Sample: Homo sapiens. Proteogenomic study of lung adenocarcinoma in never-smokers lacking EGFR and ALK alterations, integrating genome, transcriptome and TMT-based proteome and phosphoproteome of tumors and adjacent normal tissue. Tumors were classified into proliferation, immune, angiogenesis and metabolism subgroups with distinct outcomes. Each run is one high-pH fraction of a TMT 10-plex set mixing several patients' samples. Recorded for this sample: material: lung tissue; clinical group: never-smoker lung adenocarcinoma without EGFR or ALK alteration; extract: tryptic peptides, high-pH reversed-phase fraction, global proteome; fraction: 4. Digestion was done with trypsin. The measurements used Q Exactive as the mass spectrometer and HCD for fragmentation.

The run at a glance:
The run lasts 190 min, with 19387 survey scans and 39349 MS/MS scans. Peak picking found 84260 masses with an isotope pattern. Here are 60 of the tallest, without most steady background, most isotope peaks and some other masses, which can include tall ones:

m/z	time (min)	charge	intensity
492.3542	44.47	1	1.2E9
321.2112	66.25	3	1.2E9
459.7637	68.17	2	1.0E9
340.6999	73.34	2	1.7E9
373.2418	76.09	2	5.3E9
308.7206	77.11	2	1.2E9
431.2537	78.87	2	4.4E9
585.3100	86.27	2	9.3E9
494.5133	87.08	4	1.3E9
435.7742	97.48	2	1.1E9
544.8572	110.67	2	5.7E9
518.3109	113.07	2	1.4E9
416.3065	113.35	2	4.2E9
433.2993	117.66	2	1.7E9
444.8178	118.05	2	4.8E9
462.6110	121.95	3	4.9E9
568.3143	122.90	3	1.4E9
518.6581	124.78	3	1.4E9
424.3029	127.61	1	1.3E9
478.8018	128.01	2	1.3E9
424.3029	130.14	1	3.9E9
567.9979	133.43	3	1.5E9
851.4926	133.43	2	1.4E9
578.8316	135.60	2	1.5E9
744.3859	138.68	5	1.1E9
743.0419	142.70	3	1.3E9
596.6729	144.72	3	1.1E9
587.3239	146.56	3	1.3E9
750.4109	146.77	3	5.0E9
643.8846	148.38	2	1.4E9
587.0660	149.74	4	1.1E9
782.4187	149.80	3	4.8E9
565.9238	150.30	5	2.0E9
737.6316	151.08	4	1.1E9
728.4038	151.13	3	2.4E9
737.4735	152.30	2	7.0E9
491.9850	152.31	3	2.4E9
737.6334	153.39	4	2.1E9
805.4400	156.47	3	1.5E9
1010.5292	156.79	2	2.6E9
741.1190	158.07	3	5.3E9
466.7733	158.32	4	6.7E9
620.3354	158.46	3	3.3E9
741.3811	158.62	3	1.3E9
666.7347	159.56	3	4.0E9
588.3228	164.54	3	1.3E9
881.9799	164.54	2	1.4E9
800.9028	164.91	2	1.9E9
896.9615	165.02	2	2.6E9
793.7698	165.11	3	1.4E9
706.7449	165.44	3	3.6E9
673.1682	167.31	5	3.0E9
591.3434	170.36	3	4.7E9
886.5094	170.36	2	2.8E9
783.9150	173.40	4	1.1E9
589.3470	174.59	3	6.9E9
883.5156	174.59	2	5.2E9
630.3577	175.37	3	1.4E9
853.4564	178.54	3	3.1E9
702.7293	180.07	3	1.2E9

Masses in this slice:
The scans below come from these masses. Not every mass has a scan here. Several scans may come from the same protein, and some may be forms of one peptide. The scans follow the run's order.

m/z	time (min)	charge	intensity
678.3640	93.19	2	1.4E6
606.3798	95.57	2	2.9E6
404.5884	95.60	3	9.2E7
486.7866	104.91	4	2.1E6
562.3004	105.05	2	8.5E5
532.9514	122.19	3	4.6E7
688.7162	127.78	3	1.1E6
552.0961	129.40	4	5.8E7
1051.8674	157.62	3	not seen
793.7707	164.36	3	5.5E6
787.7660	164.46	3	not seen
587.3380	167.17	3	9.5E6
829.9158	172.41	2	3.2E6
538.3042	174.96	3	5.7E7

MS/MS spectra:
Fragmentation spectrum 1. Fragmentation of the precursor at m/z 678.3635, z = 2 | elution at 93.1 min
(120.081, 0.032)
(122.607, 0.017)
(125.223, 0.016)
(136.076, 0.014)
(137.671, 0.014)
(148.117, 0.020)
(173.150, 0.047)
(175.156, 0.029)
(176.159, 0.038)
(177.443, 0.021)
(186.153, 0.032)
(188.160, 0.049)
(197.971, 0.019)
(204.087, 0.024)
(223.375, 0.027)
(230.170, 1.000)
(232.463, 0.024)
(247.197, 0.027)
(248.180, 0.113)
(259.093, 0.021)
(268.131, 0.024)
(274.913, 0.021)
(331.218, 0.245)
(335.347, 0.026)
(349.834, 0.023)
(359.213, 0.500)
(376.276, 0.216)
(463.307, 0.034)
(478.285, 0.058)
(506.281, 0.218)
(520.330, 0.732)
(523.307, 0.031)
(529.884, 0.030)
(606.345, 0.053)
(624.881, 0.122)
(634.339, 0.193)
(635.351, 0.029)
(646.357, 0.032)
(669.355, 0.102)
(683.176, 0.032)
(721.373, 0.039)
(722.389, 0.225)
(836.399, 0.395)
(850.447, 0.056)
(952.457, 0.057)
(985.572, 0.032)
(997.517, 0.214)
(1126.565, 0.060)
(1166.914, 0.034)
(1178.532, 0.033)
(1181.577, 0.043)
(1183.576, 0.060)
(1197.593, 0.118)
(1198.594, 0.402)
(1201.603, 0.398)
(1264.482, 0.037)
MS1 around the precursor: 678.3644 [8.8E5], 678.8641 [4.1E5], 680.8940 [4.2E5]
What each peak is:
mz,ion
376.276,y1 +K(tmt)
463.307,y2 +S
520.330,y3 +G
635.351,y4 +D
722.389,y5 +S
850.447,y6 +Q
997.517,y7 +F
359.213,b1 +(tmt)-E
506.281,b2 +F
634.339,b3 +Q
721.373,b4 +S
836.399,b5 +D
331.218,a1
478.285,a2
606.345,a3
669.355,precursor-H2O²⁺
120.081,imm. F
230.170,intact tag
Top hit: (tmt)-EFQSDGSK(tmt), near certain
Protein: THO complex subunit 2 (THOC2, Q8NI27)

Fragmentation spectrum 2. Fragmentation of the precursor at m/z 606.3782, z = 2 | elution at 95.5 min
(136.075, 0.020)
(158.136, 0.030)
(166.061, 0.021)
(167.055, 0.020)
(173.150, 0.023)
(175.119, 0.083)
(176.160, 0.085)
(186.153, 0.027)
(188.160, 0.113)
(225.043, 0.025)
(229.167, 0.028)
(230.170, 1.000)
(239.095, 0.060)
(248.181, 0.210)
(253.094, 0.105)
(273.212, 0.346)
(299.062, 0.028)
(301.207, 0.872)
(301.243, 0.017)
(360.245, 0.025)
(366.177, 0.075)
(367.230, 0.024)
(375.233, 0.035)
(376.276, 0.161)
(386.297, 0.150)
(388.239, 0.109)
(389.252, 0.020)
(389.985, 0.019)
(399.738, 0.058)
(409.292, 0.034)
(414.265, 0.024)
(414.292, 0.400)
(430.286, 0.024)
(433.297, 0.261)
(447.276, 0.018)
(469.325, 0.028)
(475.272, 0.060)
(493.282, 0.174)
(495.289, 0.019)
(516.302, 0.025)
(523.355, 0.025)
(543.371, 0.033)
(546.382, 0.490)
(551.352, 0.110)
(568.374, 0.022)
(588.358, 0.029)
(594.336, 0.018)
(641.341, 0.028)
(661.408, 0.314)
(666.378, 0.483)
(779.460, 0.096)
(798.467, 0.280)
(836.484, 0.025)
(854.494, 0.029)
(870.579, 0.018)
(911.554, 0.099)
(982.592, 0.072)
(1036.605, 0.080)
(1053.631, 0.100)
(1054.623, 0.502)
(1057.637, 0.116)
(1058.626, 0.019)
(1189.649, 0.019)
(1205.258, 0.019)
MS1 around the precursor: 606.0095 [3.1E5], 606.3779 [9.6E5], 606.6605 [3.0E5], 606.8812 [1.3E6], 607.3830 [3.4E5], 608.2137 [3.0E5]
What each peak is:
mz,ion
376.276,y1 +K(tmt)
433.297,y2 +G
546.382,y3 +L
661.408,y4 +D
798.467,y5 +H
399.738,y5²⁺
911.554,y6 +I
301.207,b1 +(tmt)-A
414.292,b2 +I
551.352,b3 +H
666.378,b4 +D
779.460,b5 +L
836.484,b6 +G
447.276,y6-H2O²⁺
273.212,a1
386.297,a2
523.355,a3
253.094,internal HD
366.177,internal IHD
230.170,intact tag
Top hit: (tmt)-AIHDLGK(tmt), near certain
Protein: Protein HTATIP2 (HTATIP2, Q9BUP3)

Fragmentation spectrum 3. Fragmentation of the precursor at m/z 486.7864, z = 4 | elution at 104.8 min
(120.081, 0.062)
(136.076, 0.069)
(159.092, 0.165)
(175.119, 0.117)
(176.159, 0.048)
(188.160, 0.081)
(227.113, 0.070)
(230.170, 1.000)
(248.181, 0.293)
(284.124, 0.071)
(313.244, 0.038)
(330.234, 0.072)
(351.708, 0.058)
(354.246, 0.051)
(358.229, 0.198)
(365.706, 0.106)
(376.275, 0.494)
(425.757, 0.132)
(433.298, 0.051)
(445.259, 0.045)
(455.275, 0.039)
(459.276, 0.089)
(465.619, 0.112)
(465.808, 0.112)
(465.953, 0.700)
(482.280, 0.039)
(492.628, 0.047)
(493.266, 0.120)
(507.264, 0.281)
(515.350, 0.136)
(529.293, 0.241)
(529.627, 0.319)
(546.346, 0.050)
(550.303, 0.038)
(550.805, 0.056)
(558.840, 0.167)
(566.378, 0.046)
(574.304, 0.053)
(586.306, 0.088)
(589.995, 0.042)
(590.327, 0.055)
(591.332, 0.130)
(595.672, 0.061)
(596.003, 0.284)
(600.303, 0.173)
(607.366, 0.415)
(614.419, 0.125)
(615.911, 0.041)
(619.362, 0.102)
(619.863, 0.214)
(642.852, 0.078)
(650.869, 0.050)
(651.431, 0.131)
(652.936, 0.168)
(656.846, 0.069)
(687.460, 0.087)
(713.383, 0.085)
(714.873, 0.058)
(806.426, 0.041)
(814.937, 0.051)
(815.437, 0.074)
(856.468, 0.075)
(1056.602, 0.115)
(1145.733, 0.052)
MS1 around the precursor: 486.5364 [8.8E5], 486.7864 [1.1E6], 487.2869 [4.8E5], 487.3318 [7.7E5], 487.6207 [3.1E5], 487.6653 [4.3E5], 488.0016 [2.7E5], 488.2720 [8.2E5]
What each peak is:
mz,ion
376.275,y1 +K(tmt)
465.808,y5²⁺
558.840,y7²⁺ +GE
607.366,y8²⁺ +P
358.229,b1 +(tmt)-Q
574.304,b3 +ES
365.706,b4²⁺ +R
507.264,b7²⁺ +PGE
600.303,b8²⁺ +W
656.846,b9²⁺ +L
515.350,y2-NH3
614.419,y3-NH3
713.383,b4-NH3
330.234,a1
459.276,a2
482.280,precursor-NH3⁴⁺
284.124,internal PGE
159.092,imm. W
230.170,intact tag
Top hit: (tmt)-QESRPGEWLVRK(tmt) with an M+1 precursor, near certain
Protein: Protein HTATIP2 (HTATIP2, Q9BUP3)

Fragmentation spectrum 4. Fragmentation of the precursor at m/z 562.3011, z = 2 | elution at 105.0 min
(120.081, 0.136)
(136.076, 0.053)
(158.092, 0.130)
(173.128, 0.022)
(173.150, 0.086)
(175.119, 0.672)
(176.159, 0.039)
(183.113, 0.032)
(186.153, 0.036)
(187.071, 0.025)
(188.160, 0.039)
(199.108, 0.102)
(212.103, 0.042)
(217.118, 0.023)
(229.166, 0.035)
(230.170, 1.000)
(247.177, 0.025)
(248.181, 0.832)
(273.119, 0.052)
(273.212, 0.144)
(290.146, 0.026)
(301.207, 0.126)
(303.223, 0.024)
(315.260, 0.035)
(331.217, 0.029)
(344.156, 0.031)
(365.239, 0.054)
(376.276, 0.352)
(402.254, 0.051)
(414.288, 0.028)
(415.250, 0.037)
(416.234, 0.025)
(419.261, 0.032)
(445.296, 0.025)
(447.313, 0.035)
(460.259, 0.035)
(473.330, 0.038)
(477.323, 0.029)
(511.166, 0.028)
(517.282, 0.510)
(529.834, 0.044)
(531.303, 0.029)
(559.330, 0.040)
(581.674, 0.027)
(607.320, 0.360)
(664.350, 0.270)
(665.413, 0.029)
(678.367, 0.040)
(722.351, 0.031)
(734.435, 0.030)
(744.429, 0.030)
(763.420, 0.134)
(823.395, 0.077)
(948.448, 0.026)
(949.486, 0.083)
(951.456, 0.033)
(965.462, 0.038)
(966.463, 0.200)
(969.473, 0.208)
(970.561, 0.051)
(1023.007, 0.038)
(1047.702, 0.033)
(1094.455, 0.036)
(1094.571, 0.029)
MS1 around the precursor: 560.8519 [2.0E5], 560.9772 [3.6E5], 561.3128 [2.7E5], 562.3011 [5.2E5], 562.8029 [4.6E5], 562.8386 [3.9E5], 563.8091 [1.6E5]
What each peak is:
mz,ion
175.119,y1 +R
290.146,y2 +D
607.320,y5 +FVA
722.351,y6 +D
823.395,y7 +T
301.207,b1 +(tmt)-A
402.254,b2 +T
517.282,b3 +D
664.350,b4 +F
763.420,b5 +V
949.486,b7 +AD
158.092,y1-NH3
273.119,y2-NH3
344.156,y3-NH3
273.212,a1
187.071,internal AD
120.081,imm. F
230.170,intact tag
Top hit: (tmt)-ATDFVADR, near certain
Protein: Isocitrate dehydrogenase [NADP], mitochondrial (IDH2, P48735)

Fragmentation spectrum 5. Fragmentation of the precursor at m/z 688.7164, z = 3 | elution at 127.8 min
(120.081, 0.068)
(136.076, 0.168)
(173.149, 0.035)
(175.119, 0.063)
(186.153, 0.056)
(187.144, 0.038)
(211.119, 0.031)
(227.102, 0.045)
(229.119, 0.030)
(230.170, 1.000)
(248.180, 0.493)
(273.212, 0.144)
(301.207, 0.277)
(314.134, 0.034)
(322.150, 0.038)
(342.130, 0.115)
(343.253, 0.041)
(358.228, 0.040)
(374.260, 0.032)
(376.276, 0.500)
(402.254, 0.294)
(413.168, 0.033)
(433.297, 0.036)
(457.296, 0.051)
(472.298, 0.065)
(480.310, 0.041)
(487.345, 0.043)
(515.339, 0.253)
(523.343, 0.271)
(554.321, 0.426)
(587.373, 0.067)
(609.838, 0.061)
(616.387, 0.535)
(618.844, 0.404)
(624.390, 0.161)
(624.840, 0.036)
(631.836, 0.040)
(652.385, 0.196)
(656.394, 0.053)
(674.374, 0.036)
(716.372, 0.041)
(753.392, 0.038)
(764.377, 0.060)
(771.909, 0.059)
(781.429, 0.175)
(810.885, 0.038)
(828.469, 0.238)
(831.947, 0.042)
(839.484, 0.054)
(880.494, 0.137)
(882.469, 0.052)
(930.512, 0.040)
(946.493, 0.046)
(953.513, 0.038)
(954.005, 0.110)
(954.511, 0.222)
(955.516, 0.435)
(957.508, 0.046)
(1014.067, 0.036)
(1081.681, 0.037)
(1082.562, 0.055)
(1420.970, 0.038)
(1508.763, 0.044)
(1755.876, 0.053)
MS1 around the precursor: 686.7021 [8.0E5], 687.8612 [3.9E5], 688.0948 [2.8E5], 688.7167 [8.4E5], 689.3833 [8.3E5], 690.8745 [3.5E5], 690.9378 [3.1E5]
What each peak is:
mz,ion
376.276,y1 +K(tmt)
523.343,y2 +F
652.385,y3 +E
781.429,y4 +E
880.494,y5 +V
554.321,y7²⁺ +AR
618.844,y8²⁺ +E
831.947,y12²⁺
882.469,y13²⁺ +T
301.207,b1 +(tmt)-A
402.254,b2 +T
515.339,b3 +I
616.387,b4 +T
828.469,b6 +PD
957.508,b7 +E
609.838,y8-H2O²⁺
716.372,y10-NH3²⁺
273.212,a1
374.260,a2
487.345,a3
229.119,internal VE
314.134,internal TPD
342.130,internal PDE
413.168,internal PDEA
120.081,imm. F
230.170,intact tag
Top hit: (tmt)-ATITPDEARVEEFK(tmt), near certain
Protein: Isocitrate dehydrogenase [NADP], mitochondrial (IDH2, P48735)

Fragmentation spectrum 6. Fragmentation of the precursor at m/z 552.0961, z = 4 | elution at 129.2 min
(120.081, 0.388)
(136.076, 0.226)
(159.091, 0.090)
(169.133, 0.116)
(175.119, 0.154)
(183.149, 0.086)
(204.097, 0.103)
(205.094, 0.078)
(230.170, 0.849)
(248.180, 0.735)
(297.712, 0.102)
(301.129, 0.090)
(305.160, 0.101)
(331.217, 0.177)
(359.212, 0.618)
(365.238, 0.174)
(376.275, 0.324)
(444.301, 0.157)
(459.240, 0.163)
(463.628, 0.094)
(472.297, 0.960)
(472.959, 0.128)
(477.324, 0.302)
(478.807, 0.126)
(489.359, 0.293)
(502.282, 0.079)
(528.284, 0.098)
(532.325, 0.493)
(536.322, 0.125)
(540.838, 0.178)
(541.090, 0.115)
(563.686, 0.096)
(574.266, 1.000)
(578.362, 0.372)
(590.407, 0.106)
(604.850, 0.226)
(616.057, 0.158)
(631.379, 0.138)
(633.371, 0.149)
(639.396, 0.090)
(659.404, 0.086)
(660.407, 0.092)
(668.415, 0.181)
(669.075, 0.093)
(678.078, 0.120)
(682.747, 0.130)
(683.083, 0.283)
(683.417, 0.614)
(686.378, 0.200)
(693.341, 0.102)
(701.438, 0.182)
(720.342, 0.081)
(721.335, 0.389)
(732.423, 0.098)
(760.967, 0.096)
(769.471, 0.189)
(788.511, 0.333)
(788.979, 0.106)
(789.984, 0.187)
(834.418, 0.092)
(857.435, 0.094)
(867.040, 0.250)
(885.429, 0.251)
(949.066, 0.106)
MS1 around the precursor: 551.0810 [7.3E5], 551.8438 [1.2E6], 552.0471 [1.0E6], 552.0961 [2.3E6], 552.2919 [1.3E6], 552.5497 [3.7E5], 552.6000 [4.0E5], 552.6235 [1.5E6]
What each peak is: -
Top hit: not identified

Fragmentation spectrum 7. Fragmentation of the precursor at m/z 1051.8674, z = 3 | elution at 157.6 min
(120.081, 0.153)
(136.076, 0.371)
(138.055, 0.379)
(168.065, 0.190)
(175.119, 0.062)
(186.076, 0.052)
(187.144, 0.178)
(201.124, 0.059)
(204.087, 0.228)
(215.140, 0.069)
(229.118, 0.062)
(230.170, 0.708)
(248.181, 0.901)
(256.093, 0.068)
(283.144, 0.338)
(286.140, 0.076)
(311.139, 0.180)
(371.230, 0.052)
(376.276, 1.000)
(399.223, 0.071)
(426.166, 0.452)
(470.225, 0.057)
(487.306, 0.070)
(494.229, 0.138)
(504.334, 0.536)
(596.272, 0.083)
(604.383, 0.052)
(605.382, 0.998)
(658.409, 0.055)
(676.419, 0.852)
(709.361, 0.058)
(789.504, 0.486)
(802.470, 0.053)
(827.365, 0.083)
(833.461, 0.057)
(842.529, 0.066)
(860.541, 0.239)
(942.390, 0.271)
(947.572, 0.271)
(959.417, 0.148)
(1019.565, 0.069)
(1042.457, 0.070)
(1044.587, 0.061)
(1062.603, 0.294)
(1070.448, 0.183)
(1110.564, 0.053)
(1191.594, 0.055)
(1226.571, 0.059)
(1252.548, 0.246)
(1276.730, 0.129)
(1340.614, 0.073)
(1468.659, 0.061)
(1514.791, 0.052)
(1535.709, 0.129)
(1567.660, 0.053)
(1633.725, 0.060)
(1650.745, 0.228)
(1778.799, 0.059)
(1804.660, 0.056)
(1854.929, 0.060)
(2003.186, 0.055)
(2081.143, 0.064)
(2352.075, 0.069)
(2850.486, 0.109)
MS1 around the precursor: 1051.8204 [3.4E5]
What each peak is:
mz,ion
376.276,y1 +K(tmt)
504.334,y2 +Q
605.382,y3 +T
676.419,y4 +A
789.504,y5 +L
860.541,y6 +A
947.572,y7 +S
1062.603,y8 +D
1276.730,y10 +TI
311.139,b2 +YF
426.166,b3 +D
596.272,b5 +LG
709.361,b6 +L
1535.709,b13
1650.745,b14 +D
1778.799,b15 +Q
487.306,y2-NH3
658.409,y4-H2O
842.529,y6-H2O
1044.587,y8-H2O
1633.725,b14-NH3
283.144,a2
187.144,internal TI-CO
201.124,internal VT
215.140,internal TI
229.118,internal DL
286.140,internal DLG
399.223,internal DLGL
120.081,imm. F
136.076,imm. Y
230.170,intact tag
Top hit: YFDLGLPNRDQTDDQVTIDSALATQK(tmt), near certain
Protein: Isocitrate dehydrogenase [NADP], mitochondrial (IDH2, P48735)

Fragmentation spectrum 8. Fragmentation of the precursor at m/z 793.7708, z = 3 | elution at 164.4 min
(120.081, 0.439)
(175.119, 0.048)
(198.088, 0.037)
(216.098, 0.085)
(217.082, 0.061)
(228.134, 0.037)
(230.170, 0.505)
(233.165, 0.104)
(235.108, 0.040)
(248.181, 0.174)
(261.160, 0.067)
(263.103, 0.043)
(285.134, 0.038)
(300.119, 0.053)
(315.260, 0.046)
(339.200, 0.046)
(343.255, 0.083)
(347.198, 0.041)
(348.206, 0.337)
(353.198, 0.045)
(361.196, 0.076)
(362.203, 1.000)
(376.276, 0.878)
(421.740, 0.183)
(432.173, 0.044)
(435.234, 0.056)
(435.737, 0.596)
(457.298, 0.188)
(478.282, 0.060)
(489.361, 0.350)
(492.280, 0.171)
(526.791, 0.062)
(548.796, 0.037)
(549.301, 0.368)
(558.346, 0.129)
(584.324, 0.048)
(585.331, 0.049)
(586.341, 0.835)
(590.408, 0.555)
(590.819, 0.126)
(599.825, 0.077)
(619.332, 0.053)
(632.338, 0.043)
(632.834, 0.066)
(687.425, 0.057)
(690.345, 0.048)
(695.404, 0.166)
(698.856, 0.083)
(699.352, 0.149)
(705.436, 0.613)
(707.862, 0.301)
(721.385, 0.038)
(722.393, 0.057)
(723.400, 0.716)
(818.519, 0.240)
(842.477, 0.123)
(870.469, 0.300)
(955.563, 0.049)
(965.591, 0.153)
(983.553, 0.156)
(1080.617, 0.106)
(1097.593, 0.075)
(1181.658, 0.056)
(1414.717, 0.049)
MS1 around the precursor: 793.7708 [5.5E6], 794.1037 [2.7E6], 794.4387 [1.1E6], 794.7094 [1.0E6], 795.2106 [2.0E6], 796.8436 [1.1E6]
What each peak is:
mz,ion
376.276,y1 +K(tmt)
489.361,y2 +I
590.408,y3 +T
705.436,y4 +D
818.519,y5 +L
965.591,y6 +F
1080.617,y7 +D
1181.658,y8 +T
343.255,b1 +(tmt)-L
457.298,b2 +N
586.341,b3 +E
723.400,b4 +H
362.203,b4²⁺
870.469,b5 +F
435.737,b5²⁺
983.553,b6 +L
492.280,b6²⁺
1097.593,b7 +N
549.301,b7²⁺
599.825,b8²⁺ +T
1414.717,b10 +TD
707.862,b10²⁺
687.425,y4-H2O
353.198,b4-H2O²⁺
590.819,b8-H2O²⁺
698.856,b10-H2O²⁺
699.352,b10-NH3²⁺
315.260,a1
558.346,a3
695.404,a4
842.477,a5
955.563,a6
198.088,internal NT-H2O
216.098,internal NT
217.082,internal TD
228.134,internal LN
233.165,internal FL-CO
235.108,internal DF-CO
261.160,internal FL
263.103,internal DF
285.134,internal HF
432.173,internal NTTD
120.081,imm. F
230.170,intact tag
Top hit: (tmt)-LNEHFLNTTDFLDTIK(tmt), near certain
Protein: Isocitrate dehydrogenase [NADP], mitochondrial (IDH2, P48735)

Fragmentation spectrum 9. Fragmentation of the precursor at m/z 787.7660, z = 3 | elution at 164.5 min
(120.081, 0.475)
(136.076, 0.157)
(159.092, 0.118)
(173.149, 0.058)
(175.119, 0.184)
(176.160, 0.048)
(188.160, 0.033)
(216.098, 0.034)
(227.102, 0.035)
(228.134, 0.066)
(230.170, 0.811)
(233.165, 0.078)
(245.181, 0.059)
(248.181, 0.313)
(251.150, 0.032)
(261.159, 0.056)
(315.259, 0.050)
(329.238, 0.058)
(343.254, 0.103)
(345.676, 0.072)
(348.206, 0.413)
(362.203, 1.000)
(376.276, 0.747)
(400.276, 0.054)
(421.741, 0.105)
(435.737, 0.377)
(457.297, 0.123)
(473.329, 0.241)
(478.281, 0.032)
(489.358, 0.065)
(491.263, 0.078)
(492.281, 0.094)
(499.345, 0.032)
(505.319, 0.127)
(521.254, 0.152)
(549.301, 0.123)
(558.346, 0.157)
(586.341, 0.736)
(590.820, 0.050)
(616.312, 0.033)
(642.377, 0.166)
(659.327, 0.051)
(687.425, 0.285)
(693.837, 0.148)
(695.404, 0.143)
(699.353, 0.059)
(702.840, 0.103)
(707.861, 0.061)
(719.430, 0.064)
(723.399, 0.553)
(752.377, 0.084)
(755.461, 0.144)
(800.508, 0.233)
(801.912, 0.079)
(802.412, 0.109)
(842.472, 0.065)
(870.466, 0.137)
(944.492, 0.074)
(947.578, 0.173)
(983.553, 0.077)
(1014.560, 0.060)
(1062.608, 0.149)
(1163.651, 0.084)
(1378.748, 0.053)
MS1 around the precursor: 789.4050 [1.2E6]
Relative to scan 8, this peptide measures about 18.01 Da lighter. Shared peaks include scan 8's b5, b5²⁺, b6, b6²⁺, b7²⁺, b10²⁺, y1 and y2. Moved by the same mass: scan 8's y4 to 687.425, y5 to 800.508, y6 to 947.578, y7 to 1062.608, y8 to 1163.651.
What each peak is:
mz,ion
376.276,y1 +K(tmt)
489.358,y2 +I
245.181,y2²⁺
687.425,y4 +D(-h2o)T
800.508,y5 +L
947.578,y6 +F
1062.608,y7 +D
1163.651,y8 +T
1378.748,y10 +NT
343.254,b1 +(tmt)-L
457.297,b2 +N
586.341,b3 +E
723.399,b4 +H
362.203,b4²⁺
870.466,b5 +F
435.737,b5²⁺
983.553,b6 +L
492.281,b6²⁺
549.301,b7²⁺ +N
707.861,b10²⁺ +TTD
944.492,y14-NH3²⁺
590.820,b8-H2O²⁺
699.353,b10-NH3²⁺
315.259,a1
558.346,a3
695.404,a4
842.472,a5
216.098,internal NT
228.134,internal LN
233.165,internal FL-CO
261.159,internal FL
120.081,imm. F
230.170,intact tag
Top hit: (tmt)-LNEHFLNTTDFLD(-h2o)TIK(tmt), likely or (tmt)-LNEHFLNTTDFLDT(-h2o)IK(tmt), long shot
The fragments leave the site open.
Protein: Isocitrate dehydrogenase [NADP], mitochondrial (IDH2, P48735)

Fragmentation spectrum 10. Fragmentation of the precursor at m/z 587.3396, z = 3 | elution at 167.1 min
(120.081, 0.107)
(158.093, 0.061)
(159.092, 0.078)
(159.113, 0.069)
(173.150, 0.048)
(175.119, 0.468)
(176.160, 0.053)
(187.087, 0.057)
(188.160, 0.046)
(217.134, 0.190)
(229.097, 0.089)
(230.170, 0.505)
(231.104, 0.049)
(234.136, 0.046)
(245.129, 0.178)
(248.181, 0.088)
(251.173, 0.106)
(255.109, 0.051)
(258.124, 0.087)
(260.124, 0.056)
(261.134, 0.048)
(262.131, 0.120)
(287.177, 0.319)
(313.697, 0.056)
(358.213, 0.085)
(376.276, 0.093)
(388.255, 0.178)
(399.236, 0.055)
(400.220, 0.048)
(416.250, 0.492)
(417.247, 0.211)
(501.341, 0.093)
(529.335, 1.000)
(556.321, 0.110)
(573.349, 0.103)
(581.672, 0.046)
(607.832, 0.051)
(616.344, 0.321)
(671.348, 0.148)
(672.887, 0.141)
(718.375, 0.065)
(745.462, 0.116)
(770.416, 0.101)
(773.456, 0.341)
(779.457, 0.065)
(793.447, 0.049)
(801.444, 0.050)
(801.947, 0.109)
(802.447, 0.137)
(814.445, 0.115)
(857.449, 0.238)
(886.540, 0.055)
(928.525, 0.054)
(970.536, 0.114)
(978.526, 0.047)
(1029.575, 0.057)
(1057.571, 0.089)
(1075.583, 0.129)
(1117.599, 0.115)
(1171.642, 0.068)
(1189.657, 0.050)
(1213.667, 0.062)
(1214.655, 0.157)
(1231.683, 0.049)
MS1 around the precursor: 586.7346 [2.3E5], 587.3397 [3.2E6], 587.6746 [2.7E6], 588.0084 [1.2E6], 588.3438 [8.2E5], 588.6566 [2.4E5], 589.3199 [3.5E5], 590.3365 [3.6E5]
What each peak is:
mz,ion
175.119,y1 +R
417.247,y3 +LE
573.349,y4 +R
287.177,y4²⁺
1231.683,y10
616.344,y10²⁺
672.887,y11²⁺ +L
416.250,b1 +(tmt)-W
529.335,b2 +L
773.456,b4 +PF
886.540,b5 +L
793.447,b11²⁺
158.093,y1-NH3
399.236,y3-H2O
400.220,y3-NH3
556.321,y4-NH3
671.348,y5-NH3
770.416,y6-NH3
857.449,y7-NH3
970.536,y8-NH3
1117.599,y9-NH3
1213.667,y10-H2O
1214.655,y10-NH3
607.832,y10-NH3²⁺
388.255,a1
501.341,a2
745.462,a4
217.134,internal PF-CO
245.129,internal PF
358.213,internal LPF
120.081,imm. F
159.092,imm. W
230.170,intact tag
Top hit: (tmt)-WLPFLSVDRLER, near certain
Protein: C-C chemokine receptor type 1 (CCR1, P32246)

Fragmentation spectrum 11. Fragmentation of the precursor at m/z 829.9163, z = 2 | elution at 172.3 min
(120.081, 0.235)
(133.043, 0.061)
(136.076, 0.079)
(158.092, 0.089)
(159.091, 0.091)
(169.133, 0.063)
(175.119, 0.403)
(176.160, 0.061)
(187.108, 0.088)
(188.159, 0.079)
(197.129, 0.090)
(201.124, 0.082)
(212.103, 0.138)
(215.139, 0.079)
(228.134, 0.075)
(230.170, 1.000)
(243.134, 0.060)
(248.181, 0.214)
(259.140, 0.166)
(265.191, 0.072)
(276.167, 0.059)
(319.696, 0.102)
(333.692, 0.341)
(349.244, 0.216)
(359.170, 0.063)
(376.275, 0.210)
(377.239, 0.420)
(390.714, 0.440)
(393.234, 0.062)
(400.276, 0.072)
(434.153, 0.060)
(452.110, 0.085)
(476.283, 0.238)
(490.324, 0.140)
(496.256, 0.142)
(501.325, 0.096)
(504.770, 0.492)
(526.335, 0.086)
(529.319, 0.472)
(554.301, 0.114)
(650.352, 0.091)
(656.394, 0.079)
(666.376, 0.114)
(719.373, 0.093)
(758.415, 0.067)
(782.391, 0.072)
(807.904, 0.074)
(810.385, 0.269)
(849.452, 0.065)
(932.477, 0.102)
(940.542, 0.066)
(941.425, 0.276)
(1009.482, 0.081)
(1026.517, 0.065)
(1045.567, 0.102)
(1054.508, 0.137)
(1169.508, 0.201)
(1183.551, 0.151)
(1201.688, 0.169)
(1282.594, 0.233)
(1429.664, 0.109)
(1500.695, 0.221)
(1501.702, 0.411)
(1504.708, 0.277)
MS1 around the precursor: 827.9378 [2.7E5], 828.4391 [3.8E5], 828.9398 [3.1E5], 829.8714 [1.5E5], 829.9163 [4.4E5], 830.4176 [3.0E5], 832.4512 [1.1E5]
What each peak is:
mz,ion
175.119,y1 +R
276.167,y2 +T
476.283,y4 +TV
849.452,y7 +MLE
1009.482,y8 +C(cam)
1169.508,y9 +C(cam)
1282.594,y10 +L
377.239,b1 +(tmt)-F
490.324,b2 +L
650.352,b3 +C(cam)
810.385,b4 +C(cam)
941.425,b5 +M
1054.508,b6 +L
1183.551,b7 +E
158.092,y1-NH3
259.140,y2-NH3
349.244,a1
782.391,a4
1026.517,a6
434.153,internal LC(cam)C(cam)
452.110,internal C(cam)C(cam)M
120.081,imm. F
133.043,imm. C(cam)
230.170,intact tag
Top hit: (tmt)-FLC(cam)C(cam)MLETVTR, near certain
Protein: THO complex subunit 2 (THOC2, Q8NI27)

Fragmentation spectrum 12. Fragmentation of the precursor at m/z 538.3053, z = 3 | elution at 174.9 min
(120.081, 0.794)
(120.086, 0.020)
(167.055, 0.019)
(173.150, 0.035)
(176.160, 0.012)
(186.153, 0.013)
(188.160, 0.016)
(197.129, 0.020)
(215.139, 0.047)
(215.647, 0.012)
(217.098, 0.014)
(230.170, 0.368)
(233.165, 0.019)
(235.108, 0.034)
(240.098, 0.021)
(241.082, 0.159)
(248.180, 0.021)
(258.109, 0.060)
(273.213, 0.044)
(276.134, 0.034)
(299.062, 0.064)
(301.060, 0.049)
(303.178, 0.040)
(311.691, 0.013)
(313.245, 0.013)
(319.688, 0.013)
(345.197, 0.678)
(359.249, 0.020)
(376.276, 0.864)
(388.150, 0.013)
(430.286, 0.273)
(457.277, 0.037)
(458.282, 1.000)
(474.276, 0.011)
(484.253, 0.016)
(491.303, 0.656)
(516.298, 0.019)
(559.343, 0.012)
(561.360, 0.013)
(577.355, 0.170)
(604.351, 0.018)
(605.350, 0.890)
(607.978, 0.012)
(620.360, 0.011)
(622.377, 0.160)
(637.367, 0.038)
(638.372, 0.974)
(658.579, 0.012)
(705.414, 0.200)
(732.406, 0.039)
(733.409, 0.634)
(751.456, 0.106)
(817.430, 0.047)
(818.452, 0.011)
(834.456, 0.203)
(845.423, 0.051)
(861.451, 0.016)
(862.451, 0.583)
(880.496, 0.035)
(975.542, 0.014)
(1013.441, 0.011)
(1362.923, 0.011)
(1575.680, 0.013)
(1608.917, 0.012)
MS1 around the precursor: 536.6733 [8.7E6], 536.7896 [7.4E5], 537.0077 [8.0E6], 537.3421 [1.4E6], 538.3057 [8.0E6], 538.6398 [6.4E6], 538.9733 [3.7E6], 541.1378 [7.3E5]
What each peak is:
mz,ion
376.276,y1 +K(tmt)
491.303,y2 +D
638.372,y3 +F
319.688,y3²⁺
751.456,y4 +I
880.496,y5 +E
345.197,b1 +(tmt)-D
458.282,b2 +I
605.350,b3 +F
733.409,b4 +Q
862.451,b5 +E
975.542,b6 +I
359.249,y1-NH3
474.276,y2-NH3
620.360,y3-H2O
845.423,b5-NH3
430.286,a2
577.355,a3
705.414,a4
834.456,a5
240.098,internal QE-H2O
258.109,internal QE
276.134,internal FQ
120.081,imm. F
230.170,intact tag
Top hit: (tmt)-DIFQEIFDK(tmt), near certain
Protein: Isocitrate dehydrogenase [NADP], mitochondrial (IDH2, P48735)

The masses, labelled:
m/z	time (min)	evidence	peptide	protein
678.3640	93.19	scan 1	(tmt)-EFQSDGSK(tmt)	THOC2
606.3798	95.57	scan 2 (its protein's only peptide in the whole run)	(tmt)-AIHDLGK(tmt)	HTATIP2 (rests on one peptide)
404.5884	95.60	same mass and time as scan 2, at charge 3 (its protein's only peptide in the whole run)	(tmt)-AIHDLGK(tmt)	HTATIP2 (rests on one peptide)
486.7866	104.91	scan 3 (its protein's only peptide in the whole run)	(tmt)-QESRPGEWLVRK(tmt) with an M+1 precursor	HTATIP2 (rests on one peptide)
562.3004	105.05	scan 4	(tmt)-ATDFVADR	IDH2
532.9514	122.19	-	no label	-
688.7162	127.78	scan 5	(tmt)-ATITPDEARVEEFK(tmt)	IDH2
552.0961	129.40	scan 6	no label	-
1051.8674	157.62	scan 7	YFDLGLPNRDQTDDQVTIDSALATQK(tmt)	IDH2
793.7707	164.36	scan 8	(tmt)-LNEHFLNTTDFLDTIK(tmt)	IDH2
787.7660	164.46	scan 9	(tmt)-LNEHFLNTTDFLD(-h2o)TIK(tmt) (site uncertain)	IDH2
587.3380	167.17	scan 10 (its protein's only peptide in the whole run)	(tmt)-WLPFLSVDRLER	CCR1 (rests on one peptide)
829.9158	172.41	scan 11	(tmt)-FLC(cam)C(cam)MLETVTR	THOC2
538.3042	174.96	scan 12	(tmt)-DIFQEIFDK(tmt)	IDH2

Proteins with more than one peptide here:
- Scans 1 and 11: 2 peptides of THO complex subunit 2 (THOC2, Q8NI27). These scans cover residues 462-469 and 1042-1052 of its 1593 residues.
- Scans 2 and 3: 2 peptides of Protein HTATIP2 (HTATIP2, Q9BUP3). These scans cover residues 175-186 and 229-235 of its 242 residues.
- Scans 4, 5, 7, 8, 9 and 12: 5 peptides of Isocitrate dehydrogenase [NADP], mitochondrial (IDH2, P48735). These scans cover residues 81-106, 114-127, 181-188, 264-272 and 427-442 of its 452 residues.